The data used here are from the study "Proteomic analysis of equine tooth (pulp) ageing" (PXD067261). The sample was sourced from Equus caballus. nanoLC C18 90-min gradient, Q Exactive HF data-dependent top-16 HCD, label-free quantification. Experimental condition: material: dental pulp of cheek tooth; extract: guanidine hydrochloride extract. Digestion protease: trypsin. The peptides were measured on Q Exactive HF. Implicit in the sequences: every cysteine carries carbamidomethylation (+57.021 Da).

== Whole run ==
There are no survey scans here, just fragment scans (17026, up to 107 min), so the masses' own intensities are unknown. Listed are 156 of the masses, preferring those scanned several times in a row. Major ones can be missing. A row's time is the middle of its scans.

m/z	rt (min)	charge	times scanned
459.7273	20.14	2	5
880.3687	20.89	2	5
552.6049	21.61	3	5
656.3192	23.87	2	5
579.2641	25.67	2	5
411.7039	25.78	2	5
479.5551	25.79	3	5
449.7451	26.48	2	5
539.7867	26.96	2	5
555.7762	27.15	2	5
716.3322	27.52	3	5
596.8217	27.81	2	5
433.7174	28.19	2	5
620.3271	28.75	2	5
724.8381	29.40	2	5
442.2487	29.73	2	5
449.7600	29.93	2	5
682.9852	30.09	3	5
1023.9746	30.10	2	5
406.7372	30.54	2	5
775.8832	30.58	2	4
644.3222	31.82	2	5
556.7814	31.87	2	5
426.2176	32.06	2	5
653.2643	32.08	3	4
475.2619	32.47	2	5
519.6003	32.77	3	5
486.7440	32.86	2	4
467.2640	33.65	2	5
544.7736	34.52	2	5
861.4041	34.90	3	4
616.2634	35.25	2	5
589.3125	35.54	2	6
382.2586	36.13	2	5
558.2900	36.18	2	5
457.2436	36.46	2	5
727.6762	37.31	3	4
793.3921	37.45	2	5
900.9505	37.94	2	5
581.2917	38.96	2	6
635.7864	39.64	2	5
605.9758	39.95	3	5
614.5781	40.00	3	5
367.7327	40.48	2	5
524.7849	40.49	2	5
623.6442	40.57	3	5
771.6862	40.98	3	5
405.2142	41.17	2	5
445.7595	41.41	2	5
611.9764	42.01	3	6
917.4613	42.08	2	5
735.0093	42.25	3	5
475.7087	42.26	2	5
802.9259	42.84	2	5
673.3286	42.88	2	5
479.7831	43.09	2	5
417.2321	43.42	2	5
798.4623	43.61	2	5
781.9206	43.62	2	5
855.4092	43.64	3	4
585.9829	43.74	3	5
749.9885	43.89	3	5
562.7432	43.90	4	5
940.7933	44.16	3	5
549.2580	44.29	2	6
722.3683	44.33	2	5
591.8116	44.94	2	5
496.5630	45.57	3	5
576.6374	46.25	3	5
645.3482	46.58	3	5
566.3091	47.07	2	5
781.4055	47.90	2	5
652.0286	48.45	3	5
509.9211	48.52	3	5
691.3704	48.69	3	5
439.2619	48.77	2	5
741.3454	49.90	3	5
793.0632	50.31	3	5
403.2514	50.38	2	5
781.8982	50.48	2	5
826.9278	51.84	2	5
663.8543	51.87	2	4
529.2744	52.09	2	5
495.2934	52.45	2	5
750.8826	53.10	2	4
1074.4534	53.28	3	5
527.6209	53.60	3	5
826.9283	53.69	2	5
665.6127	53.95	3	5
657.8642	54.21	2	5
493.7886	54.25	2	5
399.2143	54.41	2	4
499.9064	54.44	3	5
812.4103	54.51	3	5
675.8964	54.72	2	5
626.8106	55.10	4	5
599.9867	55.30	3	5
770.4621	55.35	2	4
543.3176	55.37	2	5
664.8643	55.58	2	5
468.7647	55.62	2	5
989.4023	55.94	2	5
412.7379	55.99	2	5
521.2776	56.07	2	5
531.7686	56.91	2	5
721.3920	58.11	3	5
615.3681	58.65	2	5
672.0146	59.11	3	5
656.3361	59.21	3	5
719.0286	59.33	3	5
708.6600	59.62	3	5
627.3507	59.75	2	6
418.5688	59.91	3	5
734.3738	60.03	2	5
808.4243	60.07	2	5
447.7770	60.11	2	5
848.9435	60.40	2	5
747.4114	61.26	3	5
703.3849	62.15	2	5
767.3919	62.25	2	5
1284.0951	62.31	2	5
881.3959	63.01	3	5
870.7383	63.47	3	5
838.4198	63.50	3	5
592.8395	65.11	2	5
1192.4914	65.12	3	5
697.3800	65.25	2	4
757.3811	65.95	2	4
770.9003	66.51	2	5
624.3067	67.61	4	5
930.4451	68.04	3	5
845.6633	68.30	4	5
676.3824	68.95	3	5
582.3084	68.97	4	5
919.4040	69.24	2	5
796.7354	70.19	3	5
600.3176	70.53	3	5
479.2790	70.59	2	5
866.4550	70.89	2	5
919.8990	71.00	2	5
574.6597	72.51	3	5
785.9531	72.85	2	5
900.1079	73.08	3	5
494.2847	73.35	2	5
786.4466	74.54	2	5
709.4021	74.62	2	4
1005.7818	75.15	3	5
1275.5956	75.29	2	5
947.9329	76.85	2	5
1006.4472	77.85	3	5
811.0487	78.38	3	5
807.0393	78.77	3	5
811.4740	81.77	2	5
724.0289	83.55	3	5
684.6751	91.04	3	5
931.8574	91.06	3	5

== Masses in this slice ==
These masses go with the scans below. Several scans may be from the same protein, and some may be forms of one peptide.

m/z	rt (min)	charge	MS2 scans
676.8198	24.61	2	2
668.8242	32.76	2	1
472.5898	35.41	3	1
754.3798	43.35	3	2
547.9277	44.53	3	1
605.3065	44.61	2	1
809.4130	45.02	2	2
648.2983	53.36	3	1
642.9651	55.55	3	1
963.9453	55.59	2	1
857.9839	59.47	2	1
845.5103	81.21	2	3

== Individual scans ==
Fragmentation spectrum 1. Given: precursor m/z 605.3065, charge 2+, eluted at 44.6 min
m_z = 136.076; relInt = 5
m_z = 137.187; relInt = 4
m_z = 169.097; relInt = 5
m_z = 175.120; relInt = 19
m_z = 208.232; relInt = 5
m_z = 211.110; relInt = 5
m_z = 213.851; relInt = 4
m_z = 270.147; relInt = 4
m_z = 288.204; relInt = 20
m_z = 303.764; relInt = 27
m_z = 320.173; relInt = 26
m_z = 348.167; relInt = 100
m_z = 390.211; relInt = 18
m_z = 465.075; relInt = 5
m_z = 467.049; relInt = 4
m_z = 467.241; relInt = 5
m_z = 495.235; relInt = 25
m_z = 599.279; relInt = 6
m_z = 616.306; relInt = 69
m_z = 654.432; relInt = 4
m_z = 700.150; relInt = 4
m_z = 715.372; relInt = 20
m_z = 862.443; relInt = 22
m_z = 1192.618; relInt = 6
Marked peaks: y1 (175.120); b2 (211.110); a3 (320.173); b3 (348.167); y4 (390.211); a4 (467.241); b4 (495.235); y6-NH3 (599.279); y6 (616.306); y7 (715.372); y8 (862.443)
Candidates: {"LN[Ammonia-loss]HFVPEAGSR": "favoured"}
Protein: Collagen alpha-3(VI) chain (COL6A3, A0A5F5PTP6), if the peptide is right

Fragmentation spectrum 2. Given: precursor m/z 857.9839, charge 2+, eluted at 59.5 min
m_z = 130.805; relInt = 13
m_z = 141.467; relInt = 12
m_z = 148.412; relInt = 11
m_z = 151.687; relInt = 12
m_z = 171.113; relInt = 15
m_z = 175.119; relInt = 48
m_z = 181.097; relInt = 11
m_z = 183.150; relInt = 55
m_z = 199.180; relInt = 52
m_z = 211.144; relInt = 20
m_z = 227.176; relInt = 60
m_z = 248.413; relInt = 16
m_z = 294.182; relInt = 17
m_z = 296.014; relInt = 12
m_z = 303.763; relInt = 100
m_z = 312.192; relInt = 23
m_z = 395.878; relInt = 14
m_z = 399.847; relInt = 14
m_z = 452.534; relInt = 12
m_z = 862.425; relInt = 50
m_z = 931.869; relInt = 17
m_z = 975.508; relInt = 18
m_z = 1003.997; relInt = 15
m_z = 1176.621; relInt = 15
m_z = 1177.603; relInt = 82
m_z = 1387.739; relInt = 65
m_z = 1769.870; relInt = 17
Marked peaks: y1 (175.119); int. PI-CO (183.150); a2 (199.180); int. PI (211.144); b2 (227.176); int. LTP-H2O (294.182); int. LTP (312.192); y7 (862.425); y8 (975.508); y10 (1177.603); y12 (1387.739)
Candidates: {"LLTPITTLTSEQIQ[Deamidated]R": "uncertain", "LLTPITTLTSEQ[Deamidated]IQR": "outside chance"}
Protein: Collagen alpha-3(VI) chain (COL6A3, A0A5F5PTP6)

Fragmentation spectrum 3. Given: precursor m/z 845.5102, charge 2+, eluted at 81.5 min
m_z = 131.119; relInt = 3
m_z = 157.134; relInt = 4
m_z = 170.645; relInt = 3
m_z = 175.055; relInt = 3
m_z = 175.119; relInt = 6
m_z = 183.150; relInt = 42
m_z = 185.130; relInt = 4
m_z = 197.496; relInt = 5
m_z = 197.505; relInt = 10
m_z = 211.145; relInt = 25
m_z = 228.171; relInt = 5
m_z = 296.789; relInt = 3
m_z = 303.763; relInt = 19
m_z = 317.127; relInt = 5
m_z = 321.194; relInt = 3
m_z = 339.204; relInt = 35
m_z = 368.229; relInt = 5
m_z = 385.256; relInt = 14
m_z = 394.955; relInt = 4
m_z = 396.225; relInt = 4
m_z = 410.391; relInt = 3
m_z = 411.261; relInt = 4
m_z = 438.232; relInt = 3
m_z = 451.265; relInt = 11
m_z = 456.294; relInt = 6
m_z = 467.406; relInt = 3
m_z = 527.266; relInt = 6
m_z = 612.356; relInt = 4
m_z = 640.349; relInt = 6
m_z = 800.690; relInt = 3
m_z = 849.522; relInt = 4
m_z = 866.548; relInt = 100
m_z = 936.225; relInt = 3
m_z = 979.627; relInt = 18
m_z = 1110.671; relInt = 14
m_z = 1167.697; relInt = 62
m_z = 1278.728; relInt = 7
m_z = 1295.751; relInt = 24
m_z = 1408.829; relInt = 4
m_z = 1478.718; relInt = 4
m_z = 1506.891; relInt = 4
Marked peaks: a2 (157.134); y1 (175.119); int. PL-CO (183.150); b2 (185.130); int. PL (211.145); int. QGM (317.127); int. PLQ (339.204); y3-NH3 (368.229); y3 (385.256); int. PLQG (396.225); int. LPSL (411.261); y4 (456.294); int. PLQGM (527.266); int. PLQGML (640.349); y8-NH3 (849.522); y8 (866.548); y9 (979.627); y10 (1110.671); y11 (1167.697); y12-NH3 (1278.728); y12 (1295.751); y13 (1408.829)
Candidates: {"IAPLQGMLPSLLAPLR": "secure"}
Protein: Collagen alpha-3(VI) chain (COL6A3, A0A5F5PTP6)

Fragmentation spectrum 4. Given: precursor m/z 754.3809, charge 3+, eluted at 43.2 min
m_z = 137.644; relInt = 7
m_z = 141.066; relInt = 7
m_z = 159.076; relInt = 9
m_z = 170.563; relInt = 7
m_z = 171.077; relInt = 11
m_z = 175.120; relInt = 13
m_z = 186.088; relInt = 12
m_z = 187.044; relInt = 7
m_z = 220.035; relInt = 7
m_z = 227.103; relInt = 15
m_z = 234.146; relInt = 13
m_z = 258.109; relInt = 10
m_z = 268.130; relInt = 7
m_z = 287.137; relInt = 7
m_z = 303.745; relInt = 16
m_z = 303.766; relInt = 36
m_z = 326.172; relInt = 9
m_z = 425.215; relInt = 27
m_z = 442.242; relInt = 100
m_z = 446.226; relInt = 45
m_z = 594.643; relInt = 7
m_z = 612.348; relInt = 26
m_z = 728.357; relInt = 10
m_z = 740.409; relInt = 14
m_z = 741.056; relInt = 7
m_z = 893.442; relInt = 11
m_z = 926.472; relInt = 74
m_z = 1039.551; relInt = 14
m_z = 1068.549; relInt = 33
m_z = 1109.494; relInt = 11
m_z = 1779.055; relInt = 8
Marked peaks: int. TG-H2O (141.066); int. TG (159.076); int. P[Oxidation]G (171.077); y1 (175.120); int. QG (186.088); int. P[Oxidation]P[Oxidation] (227.103); int. EQ (258.109); int. GPP[Oxidation] (268.130); y4-NH3 (425.215); y4 (442.242); y6 (612.348); y7 (740.409); y9 (926.472); y10 (1039.551); b13 (1109.494)
Candidates: {"GAQGPP[Oxidation]GSTGP[Oxidation]P[Oxidation]GLIGEQGIP[Oxidation]GPR": "outside chance", "GAQGP[Oxidation]P[Oxidation]GSTGPP[Oxidation]GLIGEQGIP[Oxidation]GPR": "outside chance"}
Protein: Collagen alpha-3(VI) chain (COL6A3, A0A5F5PTP6), if the peptide is right

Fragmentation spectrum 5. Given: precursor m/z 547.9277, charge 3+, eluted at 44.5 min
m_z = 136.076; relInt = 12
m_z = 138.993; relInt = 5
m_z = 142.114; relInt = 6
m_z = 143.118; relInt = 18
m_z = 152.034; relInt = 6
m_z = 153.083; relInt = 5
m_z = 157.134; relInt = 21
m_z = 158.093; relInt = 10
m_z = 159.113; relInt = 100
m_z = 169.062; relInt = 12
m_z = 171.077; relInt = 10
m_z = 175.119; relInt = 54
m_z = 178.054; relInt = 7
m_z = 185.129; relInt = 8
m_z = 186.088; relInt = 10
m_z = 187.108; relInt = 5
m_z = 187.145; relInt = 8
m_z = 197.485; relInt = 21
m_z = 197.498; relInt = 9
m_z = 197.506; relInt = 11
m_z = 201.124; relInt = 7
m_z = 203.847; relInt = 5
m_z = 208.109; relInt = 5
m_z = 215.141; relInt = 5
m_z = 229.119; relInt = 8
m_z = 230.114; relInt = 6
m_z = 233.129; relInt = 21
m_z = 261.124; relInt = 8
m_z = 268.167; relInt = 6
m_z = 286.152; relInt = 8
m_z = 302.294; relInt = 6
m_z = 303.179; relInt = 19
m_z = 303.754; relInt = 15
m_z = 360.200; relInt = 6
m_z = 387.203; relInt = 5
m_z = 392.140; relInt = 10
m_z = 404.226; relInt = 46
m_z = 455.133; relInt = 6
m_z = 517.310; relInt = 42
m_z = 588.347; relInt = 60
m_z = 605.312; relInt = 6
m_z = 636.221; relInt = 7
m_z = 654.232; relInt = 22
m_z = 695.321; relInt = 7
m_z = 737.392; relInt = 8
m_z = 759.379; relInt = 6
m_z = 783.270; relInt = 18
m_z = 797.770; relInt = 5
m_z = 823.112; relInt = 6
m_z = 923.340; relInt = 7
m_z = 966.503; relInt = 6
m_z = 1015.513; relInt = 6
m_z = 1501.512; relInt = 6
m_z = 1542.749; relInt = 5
Marked peaks: int. LA-CO (157.134); y1-NH3 (158.093); a2 (159.113); y1 (175.119); int. LA (185.129); b2 (187.108); int. LT-CO (187.145); int. SL (201.124); int. LT (215.141); int. TQ (230.114); y2-NH3 (286.152); y2 (303.179); y3-NH3 (387.203); y3 (404.226); b4 (455.133); y4 (517.310); y5 (588.347); b6-H2O (636.221); b6 (654.232); b7 (783.270); b9-H2O (923.340)
Candidates: {"SVEDAQEASLALTQR and an aluminium ion in place of three protons (+23.958 Da), position not fixed by the fragments": "probable"}
Protein: Collagen alpha-3(VI) chain (COL6A3, A0A5F5PTP6)

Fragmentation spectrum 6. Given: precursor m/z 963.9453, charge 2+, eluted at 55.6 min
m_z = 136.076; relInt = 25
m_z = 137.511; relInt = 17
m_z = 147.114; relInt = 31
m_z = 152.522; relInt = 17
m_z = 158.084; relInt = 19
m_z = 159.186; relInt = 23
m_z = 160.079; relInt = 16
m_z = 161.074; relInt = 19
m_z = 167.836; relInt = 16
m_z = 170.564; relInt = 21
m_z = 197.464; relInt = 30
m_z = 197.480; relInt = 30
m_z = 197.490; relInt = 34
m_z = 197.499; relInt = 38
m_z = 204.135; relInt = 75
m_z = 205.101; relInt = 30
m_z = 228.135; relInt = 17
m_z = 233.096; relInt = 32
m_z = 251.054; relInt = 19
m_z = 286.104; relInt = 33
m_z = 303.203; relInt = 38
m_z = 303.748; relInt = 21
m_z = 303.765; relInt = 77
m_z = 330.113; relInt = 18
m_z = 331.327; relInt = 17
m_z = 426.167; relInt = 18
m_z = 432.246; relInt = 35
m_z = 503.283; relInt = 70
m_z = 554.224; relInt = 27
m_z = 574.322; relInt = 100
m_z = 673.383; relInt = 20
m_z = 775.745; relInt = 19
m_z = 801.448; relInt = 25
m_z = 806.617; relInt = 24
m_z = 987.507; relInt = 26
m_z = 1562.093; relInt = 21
Marked peaks: y1 (147.114); y2 (204.135); a2 (205.101); int. QV (228.135); b2 (233.096); y3 (303.203); b3-H2O (330.113); y4 (432.246); y5 (503.283); y6 (574.322); y7 (673.383); y8 (801.448); y10 (987.507)
Candidates: {"MTDSFTEQADQVAAEVGK": "secure"}
Protein: Dihydropteridine reductase (QDPR, A0A9L0RIL5)

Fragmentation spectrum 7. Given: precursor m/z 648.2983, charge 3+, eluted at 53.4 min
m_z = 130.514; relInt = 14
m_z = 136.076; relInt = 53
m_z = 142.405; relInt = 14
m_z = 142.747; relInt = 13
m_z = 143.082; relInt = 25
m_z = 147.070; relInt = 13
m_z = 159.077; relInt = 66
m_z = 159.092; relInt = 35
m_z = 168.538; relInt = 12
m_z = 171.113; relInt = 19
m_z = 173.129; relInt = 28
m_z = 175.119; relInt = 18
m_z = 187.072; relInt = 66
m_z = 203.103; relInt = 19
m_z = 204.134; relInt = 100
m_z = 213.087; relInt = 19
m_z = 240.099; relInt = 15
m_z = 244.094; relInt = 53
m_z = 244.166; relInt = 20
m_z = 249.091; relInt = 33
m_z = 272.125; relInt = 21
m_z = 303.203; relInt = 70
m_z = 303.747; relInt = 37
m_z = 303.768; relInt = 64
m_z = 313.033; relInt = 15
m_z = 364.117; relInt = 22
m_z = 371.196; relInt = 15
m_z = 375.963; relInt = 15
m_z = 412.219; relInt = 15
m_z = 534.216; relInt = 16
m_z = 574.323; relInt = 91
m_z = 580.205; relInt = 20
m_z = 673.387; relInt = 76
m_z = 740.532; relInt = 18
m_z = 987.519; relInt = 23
Against scan 6, this peptide measures about 16.00 Da heavier. Recurring here: scan 6's y2, y3, y6, y7 and y10. Moved by the same mass: that scan's b2 to 249.091.
Marked peaks: y2 (204.134); b2 (249.091); int. AAE (272.125); y3 (303.203); b3 (364.117); int. VAAE (371.196); y6 (574.323); b5-H2O (580.205); y7 (673.387); y10 (987.519)
Candidates: {"M[Oxidation]TDSFTEQADQVAAEVGK": "probable"}
Protein: Dihydropteridine reductase (QDPR, A0A9L0RIL5)

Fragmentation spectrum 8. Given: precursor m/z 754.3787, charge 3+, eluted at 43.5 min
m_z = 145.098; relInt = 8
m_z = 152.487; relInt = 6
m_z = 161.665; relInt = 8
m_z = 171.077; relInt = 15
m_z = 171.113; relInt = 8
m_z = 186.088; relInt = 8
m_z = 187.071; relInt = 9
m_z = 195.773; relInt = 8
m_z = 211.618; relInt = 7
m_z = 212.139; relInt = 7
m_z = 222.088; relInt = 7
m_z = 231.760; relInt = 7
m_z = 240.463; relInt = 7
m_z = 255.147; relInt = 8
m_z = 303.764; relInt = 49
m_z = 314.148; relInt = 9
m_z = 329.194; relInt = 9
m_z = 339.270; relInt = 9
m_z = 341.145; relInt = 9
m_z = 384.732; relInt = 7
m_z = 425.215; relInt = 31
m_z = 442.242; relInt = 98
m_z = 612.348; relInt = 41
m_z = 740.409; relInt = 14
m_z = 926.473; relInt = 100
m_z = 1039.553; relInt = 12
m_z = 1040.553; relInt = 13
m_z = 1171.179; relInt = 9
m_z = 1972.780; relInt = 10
Marked peaks: int. P[Oxidation]G (171.077); int. GL (171.113); int. QG (186.088); int. GE (187.071); y2-NH3 (255.147); b4 (314.148); y3 (329.194); int. GP[Oxidation]P[Oxidation]G (341.145); y4-NH3 (425.215); y4 (442.242); y6 (612.348); y7 (740.409); y9 (926.473); y10 (1039.553); y10 M+1 (1040.553)
Candidates: {"GAQGPP[Oxidation]GSTGP[Oxidation]P[Oxidation]GLIGEQGIP[Oxidation]GPR": "outside chance", "GAQGP[Oxidation]P[Oxidation]GSTGPP[Oxidation]GLIGEQGIP[Oxidation]GPR": "outside chance"}
Protein: Collagen alpha-3(VI) chain (COL6A3, A0A5F5PTP6), if the peptide is right

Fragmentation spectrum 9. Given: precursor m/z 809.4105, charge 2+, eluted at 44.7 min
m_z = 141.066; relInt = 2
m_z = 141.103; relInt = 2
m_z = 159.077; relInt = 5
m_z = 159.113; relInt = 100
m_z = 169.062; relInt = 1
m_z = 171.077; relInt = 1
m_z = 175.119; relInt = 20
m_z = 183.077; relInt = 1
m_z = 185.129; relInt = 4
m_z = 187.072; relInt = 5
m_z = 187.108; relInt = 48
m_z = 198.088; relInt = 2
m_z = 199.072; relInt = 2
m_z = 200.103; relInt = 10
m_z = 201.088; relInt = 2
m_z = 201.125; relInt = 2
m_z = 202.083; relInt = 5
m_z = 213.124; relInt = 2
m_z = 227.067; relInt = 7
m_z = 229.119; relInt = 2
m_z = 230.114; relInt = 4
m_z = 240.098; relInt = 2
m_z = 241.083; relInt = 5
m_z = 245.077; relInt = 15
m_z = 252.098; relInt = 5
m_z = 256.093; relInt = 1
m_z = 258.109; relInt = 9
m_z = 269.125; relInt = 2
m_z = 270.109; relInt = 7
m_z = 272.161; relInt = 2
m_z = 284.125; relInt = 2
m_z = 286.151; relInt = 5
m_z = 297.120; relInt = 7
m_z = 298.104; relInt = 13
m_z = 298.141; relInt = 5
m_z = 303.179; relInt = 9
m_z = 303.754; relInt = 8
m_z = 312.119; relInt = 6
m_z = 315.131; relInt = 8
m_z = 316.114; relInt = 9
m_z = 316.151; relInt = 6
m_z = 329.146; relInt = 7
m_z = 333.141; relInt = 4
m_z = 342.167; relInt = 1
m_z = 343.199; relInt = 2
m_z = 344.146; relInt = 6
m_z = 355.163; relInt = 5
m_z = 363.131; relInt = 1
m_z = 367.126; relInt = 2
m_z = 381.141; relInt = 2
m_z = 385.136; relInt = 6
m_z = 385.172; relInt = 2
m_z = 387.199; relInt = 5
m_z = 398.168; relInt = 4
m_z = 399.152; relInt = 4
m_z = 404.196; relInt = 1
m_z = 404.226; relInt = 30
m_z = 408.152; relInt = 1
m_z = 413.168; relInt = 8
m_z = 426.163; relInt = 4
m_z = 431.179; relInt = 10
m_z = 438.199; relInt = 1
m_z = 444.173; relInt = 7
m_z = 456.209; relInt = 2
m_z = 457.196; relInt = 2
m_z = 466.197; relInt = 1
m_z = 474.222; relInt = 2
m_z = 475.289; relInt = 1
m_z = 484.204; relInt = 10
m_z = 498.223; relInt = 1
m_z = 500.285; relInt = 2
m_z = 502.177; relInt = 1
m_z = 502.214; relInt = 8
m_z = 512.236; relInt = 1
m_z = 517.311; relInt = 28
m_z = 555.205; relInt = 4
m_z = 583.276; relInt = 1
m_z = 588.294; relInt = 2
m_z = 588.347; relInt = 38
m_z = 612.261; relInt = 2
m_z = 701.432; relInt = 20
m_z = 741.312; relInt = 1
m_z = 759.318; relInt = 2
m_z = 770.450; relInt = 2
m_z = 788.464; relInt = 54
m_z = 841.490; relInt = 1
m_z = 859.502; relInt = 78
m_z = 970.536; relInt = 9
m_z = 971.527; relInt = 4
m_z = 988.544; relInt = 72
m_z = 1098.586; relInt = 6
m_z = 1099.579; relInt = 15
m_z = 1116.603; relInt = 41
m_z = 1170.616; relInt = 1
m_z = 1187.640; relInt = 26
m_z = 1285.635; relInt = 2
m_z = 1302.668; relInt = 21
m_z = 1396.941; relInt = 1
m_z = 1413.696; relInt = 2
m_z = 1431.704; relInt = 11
Compared with scan 5, this peptide measures about 23.95 Da lighter. Recurring here: scan 5's b2, y1, y2, y3, y4 and y5. Moved by the same mass: scan 5's b4 to 431.179, b7 to 759.318.
Marked peaks: int. AS-H2O (141.066); int. AS (159.077); a2 (159.113); y1 (175.119); int. EA-H2O (183.077); int. LA (185.129); int. DA (187.072); b2 (187.108); int. AQ (200.103); int. EA (201.088); int. SL (201.125); int. ED-H2O (227.067); int. VE (229.119); int. TQ (230.114); int. QE-H2O (240.098); int. ED (245.077); int. QE (258.109); int. ASL (272.161); y2-NH3 (286.151); int. EDA-H2O (298.104); b3-H2O (298.141); y2 (303.179); int. DAQ (315.131); int. EDA (316.114); b3 (316.151); int. AQE (329.146); int. LTQ (343.199); int. VED (344.146); y3-NH3 (387.199); y3 (404.226); b4-H2O (413.168); b4 (431.179); int. EDAQ (444.173); a5 (474.222); b5-H2O (484.204); y4-NH3 (500.285); b5 (502.214); y4 (517.311); y5 (588.347); b6-H2O (612.261); y6 (701.432); b7-H2O (741.312); b7 (759.318); y7-H2O (770.450); y7 (788.464); y8-H2O (841.490); y8 (859.502); y9-H2O (970.536); y9 (988.544); y10-H2O (1098.586); y10-NH3 (1099.579); y10 (1116.603); y11-NH3 (1170.616); y11 (1187.640); y12-NH3 (1285.635); y12 (1302.668); y13-H2O (1413.696); y13 (1431.704)
Candidates: {"SVEDAQEASLALTQR": "secure"}
Protein: Collagen alpha-3(VI) chain (COL6A3, A0A5F5PTP6)

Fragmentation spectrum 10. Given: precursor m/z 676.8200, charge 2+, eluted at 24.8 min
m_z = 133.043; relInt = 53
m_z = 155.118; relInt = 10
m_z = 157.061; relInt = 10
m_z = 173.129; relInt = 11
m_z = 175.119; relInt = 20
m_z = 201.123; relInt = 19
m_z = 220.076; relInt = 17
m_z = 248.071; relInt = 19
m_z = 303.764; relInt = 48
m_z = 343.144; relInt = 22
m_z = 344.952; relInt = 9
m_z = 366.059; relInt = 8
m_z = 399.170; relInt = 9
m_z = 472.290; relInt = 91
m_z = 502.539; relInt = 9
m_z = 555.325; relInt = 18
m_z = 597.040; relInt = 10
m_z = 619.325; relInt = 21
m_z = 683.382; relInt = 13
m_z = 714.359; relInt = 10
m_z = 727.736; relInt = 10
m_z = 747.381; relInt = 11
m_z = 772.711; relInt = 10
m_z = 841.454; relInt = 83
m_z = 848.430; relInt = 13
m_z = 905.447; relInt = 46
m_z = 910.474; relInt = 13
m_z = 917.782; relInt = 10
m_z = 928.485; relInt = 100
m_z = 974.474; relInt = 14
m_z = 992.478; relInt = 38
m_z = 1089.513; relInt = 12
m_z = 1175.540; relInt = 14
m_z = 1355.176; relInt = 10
Marked peaks: imm. C(cam) (133.043); a2 (173.129); y1 (175.119); b2 (201.123); b3-H2O (343.144); y4 (472.290); y5-CH4SO (555.325); y5 (619.325); y6-CH4SO (683.382); y6 (747.381); y8-CH4SO (841.454); y7 (848.430); y8 (905.447); y9-CH4SO (928.485); y9-H2O (974.474); y9 (992.478); y11-CH4SO (1175.540)
Candidates: {"ISCSGTQM[Oxidation]PTVR": "secure"}
Protein: Collagen alpha-3(VI) chain (COL6A3, A0A5F5PTP6)

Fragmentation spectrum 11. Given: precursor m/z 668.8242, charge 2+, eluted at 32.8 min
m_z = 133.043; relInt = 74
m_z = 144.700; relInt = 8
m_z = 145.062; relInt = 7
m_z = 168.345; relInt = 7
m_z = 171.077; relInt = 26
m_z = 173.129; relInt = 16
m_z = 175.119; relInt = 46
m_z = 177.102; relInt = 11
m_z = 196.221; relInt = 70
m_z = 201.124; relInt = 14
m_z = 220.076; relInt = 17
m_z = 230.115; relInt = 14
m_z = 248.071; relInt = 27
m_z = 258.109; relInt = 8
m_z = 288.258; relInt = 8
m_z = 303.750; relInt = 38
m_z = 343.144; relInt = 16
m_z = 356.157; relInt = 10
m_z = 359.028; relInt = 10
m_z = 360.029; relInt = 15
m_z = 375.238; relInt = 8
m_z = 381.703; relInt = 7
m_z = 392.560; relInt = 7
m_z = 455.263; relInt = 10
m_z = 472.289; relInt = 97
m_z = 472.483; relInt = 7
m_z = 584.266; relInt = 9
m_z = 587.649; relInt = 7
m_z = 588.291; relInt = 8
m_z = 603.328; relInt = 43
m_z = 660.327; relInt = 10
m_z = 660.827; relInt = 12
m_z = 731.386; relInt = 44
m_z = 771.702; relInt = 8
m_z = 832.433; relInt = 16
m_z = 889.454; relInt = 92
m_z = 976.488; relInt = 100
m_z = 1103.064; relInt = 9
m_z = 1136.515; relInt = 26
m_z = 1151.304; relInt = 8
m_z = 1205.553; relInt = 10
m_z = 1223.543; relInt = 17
Against scan 10, the neutral mass is about 15.99 Da lighter. The peaks in common include that scan's b2, y1 and y4. Shifted by that mass: scan 10's y5 to 603.328, y6 to 731.386, y7 to 832.433, y8 to 889.454, y9 to 976.488.
Marked peaks: imm. C(cam) (133.043); int. SG (145.062); a2 (173.129); y1 (175.119); b2 (201.124); int. SC-CO (220.076); int. TQ (230.115); int. SC (248.071); b3-H2O (343.144); y3 (375.238); y4-NH3 (455.263); y4 (472.289); y5 (603.328); y6 (731.386); y7 (832.433); y8 (889.454); y9 (976.488); y10 (1136.515); y11-H2O (1205.553); y11 (1223.543)
Candidates: {"ISCSGTQMPTVR": "secure"}
Protein: Collagen alpha-3(VI) chain (COL6A3, A0A5F5PTP6)

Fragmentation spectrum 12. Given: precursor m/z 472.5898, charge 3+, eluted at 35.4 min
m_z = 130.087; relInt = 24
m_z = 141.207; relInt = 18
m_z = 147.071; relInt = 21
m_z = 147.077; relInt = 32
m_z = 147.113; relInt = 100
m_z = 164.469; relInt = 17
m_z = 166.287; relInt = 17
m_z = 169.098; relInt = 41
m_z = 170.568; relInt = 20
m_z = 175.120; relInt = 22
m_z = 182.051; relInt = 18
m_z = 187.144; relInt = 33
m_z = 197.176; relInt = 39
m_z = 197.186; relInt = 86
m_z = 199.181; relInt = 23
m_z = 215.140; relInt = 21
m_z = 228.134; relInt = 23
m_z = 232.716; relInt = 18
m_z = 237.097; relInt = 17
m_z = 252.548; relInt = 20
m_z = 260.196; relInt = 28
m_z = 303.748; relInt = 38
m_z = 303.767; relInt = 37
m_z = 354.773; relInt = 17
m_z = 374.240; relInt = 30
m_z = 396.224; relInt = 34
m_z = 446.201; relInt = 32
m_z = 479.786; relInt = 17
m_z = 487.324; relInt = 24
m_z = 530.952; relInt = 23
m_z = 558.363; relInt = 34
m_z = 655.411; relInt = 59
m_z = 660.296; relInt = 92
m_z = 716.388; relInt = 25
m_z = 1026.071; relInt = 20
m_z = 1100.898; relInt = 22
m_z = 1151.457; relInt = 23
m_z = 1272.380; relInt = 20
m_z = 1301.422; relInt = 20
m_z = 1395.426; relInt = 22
Marked peaks: y1-NH3 (130.087); a2 (147.077); y1 (147.113); y2 (260.196); y3 (374.240); int. PALN (396.224); b4 (446.201); y4 (487.324); y5 (558.363); y6 (655.411); b6 (660.296)
Candidates: {"SSDRVDTPALNLK": "secure"}
Protein: Collagen alpha-3(VI) chain (COL6A3, A0A5F5PTP6)

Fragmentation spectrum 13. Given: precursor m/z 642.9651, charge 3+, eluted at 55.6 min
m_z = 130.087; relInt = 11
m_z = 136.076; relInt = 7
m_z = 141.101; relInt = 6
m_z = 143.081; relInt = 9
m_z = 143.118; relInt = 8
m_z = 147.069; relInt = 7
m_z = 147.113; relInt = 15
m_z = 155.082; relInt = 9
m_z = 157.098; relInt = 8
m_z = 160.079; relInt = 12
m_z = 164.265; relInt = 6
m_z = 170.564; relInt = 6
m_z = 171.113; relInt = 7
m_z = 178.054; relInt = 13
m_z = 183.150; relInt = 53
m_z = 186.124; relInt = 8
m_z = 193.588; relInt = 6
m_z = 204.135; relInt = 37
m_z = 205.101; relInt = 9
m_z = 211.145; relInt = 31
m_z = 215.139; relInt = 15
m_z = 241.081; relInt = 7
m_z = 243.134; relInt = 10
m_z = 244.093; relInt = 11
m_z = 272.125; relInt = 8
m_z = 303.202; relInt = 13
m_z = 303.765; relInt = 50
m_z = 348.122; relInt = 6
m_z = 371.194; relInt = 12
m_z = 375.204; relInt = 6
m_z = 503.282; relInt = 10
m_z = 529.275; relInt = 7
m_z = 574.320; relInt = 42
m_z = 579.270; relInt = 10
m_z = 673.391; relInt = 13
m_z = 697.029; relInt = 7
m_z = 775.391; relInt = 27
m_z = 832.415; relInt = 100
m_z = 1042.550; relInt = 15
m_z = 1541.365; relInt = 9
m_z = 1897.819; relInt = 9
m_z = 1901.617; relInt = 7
The same neutral mass as scan 6, in a different charge state and at about the same time. The peaks in common include that scan's y1, y2, y3, y5, y6 and y7.
Marked peaks: y1-NH3 (130.087); y1 (147.113); y2-H2O (186.124); y2 (204.135); a2 (205.101); int. AAE (272.125); y3 (303.202); b3 (348.122); int. VAAE (371.194); y5 (503.282); y6 (574.320); y7 (673.391)
Candidates: {"MTDSFTEQADQVAAEVGK": "probable"}
Protein: Dihydropteridine reductase (QDPR, A0A9L0RIL5)

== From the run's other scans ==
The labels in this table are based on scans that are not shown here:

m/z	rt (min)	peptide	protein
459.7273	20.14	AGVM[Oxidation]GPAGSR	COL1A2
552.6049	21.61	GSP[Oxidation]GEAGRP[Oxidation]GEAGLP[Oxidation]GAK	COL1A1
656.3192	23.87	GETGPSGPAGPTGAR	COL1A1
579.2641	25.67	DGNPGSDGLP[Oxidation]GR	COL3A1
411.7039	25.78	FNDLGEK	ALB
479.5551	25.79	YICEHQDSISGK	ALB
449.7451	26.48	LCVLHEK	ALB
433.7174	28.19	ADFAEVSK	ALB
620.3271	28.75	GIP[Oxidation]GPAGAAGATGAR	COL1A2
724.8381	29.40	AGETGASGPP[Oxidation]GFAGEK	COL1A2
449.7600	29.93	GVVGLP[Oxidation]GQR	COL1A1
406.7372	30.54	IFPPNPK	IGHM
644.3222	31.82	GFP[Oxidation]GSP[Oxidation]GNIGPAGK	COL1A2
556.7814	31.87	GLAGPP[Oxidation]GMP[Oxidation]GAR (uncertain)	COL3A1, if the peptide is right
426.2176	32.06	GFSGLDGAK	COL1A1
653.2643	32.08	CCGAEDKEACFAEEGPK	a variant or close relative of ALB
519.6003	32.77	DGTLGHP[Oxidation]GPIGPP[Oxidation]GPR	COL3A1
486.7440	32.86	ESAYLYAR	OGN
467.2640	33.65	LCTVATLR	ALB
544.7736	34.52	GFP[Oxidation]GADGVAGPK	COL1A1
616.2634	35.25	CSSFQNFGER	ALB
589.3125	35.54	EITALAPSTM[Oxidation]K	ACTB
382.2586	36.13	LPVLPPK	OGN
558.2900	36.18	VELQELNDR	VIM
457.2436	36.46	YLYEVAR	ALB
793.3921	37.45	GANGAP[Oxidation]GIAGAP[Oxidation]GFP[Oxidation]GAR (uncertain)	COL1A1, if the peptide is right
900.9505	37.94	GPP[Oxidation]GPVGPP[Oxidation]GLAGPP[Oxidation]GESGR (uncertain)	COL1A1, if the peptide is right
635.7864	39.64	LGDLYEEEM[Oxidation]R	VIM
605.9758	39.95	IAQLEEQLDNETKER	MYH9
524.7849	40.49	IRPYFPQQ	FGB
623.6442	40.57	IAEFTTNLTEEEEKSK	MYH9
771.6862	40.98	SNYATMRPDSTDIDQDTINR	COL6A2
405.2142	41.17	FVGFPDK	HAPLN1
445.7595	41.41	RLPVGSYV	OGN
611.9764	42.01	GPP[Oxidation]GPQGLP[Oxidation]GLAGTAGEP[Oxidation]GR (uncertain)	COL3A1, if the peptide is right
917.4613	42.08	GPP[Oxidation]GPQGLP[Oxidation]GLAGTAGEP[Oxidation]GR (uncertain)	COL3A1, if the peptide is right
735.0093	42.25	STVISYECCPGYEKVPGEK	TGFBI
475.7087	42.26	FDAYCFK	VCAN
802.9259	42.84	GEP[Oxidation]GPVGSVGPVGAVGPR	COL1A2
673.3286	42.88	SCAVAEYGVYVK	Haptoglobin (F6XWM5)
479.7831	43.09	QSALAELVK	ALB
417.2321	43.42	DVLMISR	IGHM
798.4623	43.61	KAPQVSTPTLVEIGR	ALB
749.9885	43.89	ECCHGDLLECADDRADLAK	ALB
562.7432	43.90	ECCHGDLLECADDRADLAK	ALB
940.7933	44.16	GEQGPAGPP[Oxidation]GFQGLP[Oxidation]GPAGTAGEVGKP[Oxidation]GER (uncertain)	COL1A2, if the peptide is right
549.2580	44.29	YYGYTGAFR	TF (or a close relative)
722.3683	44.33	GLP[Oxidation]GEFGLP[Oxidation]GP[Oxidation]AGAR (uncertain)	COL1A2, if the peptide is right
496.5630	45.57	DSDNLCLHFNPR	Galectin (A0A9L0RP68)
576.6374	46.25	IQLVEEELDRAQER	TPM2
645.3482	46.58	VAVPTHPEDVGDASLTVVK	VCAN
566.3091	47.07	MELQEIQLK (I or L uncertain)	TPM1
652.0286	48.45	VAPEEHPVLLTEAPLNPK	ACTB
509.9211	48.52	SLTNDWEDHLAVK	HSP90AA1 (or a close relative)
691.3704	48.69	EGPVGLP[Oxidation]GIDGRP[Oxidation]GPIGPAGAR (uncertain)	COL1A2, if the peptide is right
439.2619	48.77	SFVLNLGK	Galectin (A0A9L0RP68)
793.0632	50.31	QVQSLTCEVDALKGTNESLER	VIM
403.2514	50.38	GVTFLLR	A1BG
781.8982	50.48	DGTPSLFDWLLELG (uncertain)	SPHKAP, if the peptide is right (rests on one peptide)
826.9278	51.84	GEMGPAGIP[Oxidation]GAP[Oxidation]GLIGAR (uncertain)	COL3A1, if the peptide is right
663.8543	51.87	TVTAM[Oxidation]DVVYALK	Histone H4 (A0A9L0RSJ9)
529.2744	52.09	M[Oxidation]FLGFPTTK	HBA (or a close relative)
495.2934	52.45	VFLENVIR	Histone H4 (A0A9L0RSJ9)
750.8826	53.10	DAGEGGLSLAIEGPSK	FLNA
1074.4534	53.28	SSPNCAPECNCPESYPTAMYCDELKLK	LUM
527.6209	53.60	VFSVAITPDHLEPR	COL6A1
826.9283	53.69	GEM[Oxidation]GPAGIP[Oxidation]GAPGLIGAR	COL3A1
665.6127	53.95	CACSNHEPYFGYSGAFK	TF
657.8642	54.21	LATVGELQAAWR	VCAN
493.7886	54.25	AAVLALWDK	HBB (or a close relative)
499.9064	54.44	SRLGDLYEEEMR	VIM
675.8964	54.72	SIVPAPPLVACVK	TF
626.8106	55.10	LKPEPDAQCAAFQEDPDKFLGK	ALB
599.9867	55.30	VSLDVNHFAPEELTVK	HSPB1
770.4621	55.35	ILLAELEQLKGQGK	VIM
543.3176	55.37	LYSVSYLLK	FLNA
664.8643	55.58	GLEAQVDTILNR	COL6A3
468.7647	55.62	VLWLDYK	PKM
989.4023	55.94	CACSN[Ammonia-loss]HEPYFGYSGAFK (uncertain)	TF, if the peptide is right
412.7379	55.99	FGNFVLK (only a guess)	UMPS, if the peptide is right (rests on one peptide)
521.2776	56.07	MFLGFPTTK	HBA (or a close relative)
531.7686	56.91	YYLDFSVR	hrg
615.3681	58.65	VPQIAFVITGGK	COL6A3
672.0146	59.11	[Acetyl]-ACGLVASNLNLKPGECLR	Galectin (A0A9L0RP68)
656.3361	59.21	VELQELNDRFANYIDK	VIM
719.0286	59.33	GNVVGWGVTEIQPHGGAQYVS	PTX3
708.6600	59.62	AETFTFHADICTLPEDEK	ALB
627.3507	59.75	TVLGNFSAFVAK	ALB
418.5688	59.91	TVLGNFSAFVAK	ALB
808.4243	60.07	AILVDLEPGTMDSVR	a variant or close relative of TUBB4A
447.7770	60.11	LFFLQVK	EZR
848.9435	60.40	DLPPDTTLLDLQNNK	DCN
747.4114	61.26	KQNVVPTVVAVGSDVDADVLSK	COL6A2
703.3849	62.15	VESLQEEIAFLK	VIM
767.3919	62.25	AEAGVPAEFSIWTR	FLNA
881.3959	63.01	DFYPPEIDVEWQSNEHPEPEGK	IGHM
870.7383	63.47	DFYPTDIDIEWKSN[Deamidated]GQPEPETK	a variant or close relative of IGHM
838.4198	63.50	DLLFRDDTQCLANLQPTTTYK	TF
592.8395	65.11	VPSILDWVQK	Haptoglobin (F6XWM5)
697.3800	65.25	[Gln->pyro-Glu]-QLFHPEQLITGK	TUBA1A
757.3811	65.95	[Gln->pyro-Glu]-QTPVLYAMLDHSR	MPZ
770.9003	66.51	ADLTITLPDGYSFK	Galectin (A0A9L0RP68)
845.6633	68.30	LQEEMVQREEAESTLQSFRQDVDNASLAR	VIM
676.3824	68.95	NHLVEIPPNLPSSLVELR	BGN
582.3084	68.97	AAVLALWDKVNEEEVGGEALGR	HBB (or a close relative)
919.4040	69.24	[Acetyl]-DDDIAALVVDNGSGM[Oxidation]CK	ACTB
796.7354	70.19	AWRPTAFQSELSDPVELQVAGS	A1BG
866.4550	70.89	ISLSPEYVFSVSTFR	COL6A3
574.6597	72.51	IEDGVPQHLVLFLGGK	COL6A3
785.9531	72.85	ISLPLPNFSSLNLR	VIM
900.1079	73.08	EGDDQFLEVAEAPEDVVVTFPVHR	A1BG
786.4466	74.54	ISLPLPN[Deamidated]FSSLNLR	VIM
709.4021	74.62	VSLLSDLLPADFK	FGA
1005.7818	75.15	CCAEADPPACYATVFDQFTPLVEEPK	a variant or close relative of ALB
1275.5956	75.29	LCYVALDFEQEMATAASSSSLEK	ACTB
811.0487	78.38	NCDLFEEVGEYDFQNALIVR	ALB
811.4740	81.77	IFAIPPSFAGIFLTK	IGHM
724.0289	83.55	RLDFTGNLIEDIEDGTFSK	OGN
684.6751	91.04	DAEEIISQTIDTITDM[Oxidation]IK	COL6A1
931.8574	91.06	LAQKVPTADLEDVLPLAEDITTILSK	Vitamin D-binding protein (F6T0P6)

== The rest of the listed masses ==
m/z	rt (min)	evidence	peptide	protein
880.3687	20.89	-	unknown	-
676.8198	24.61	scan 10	ISCSGTQM[Oxidation]PTVR	COL6A3
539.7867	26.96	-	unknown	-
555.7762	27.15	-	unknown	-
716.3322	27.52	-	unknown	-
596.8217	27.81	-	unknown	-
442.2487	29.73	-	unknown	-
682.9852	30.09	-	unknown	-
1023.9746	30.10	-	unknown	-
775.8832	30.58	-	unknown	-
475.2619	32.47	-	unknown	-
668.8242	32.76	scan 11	ISCSGTQMPTVR	COL6A3
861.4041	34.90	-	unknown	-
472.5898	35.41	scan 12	SSDRVDTPALNLK	COL6A3
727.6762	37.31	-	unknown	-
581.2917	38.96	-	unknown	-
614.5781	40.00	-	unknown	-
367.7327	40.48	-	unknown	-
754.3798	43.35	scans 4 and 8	GAQGPP[Oxidation]GSTGP[Oxidation]P[Oxidation]GLIGEQGIP[Oxidation]GPR (only a guess)	COL6A3, if the peptide is right
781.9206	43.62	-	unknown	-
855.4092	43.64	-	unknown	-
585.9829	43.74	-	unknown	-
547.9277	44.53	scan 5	SVEDAQEASLALTQR with an aluminium ion in place of three protons (+23.958 Da); the site is not settled	COL6A3
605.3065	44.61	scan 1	LN[Ammonia-loss]HFVPEAGSR (uncertain)	COL6A3, if the peptide is right
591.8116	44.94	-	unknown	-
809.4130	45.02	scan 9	SVEDAQEASLALTQR	COL6A3
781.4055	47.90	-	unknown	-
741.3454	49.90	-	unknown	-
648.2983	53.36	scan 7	M[Oxidation]TDSFTEQADQVAAEVGK	QDPR
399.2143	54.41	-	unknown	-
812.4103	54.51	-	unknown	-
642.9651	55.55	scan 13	MTDSFTEQADQVAAEVGK	QDPR
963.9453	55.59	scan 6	MTDSFTEQADQVAAEVGK	QDPR
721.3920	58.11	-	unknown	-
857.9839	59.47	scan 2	LLTPITTLTSEQIQ[Deamidated]R (site uncertain)	COL6A3
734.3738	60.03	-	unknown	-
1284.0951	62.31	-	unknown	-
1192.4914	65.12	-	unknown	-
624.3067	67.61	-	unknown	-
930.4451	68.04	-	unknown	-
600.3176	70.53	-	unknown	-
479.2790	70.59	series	likely a PEG-type polymer or detergent, one of a series with steps of C2H4O	-
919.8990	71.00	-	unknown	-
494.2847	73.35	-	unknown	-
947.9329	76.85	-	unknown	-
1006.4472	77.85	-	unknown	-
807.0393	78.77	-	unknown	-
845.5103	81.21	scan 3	IAPLQGMLPSLLAPLR	COL6A3

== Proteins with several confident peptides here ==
- Scans 2, 3, 5, 9, 10, 11 and 12: 5 peptides of Collagen alpha-3(VI) chain (COL6A3, A0A5F5PTP6). These scans cover residues 716-731, 1058-1070, 1510-1524, 1861-1875 and 1981-1992 of its 3273 residues. Scans 1, 4 and 8 may belong here too.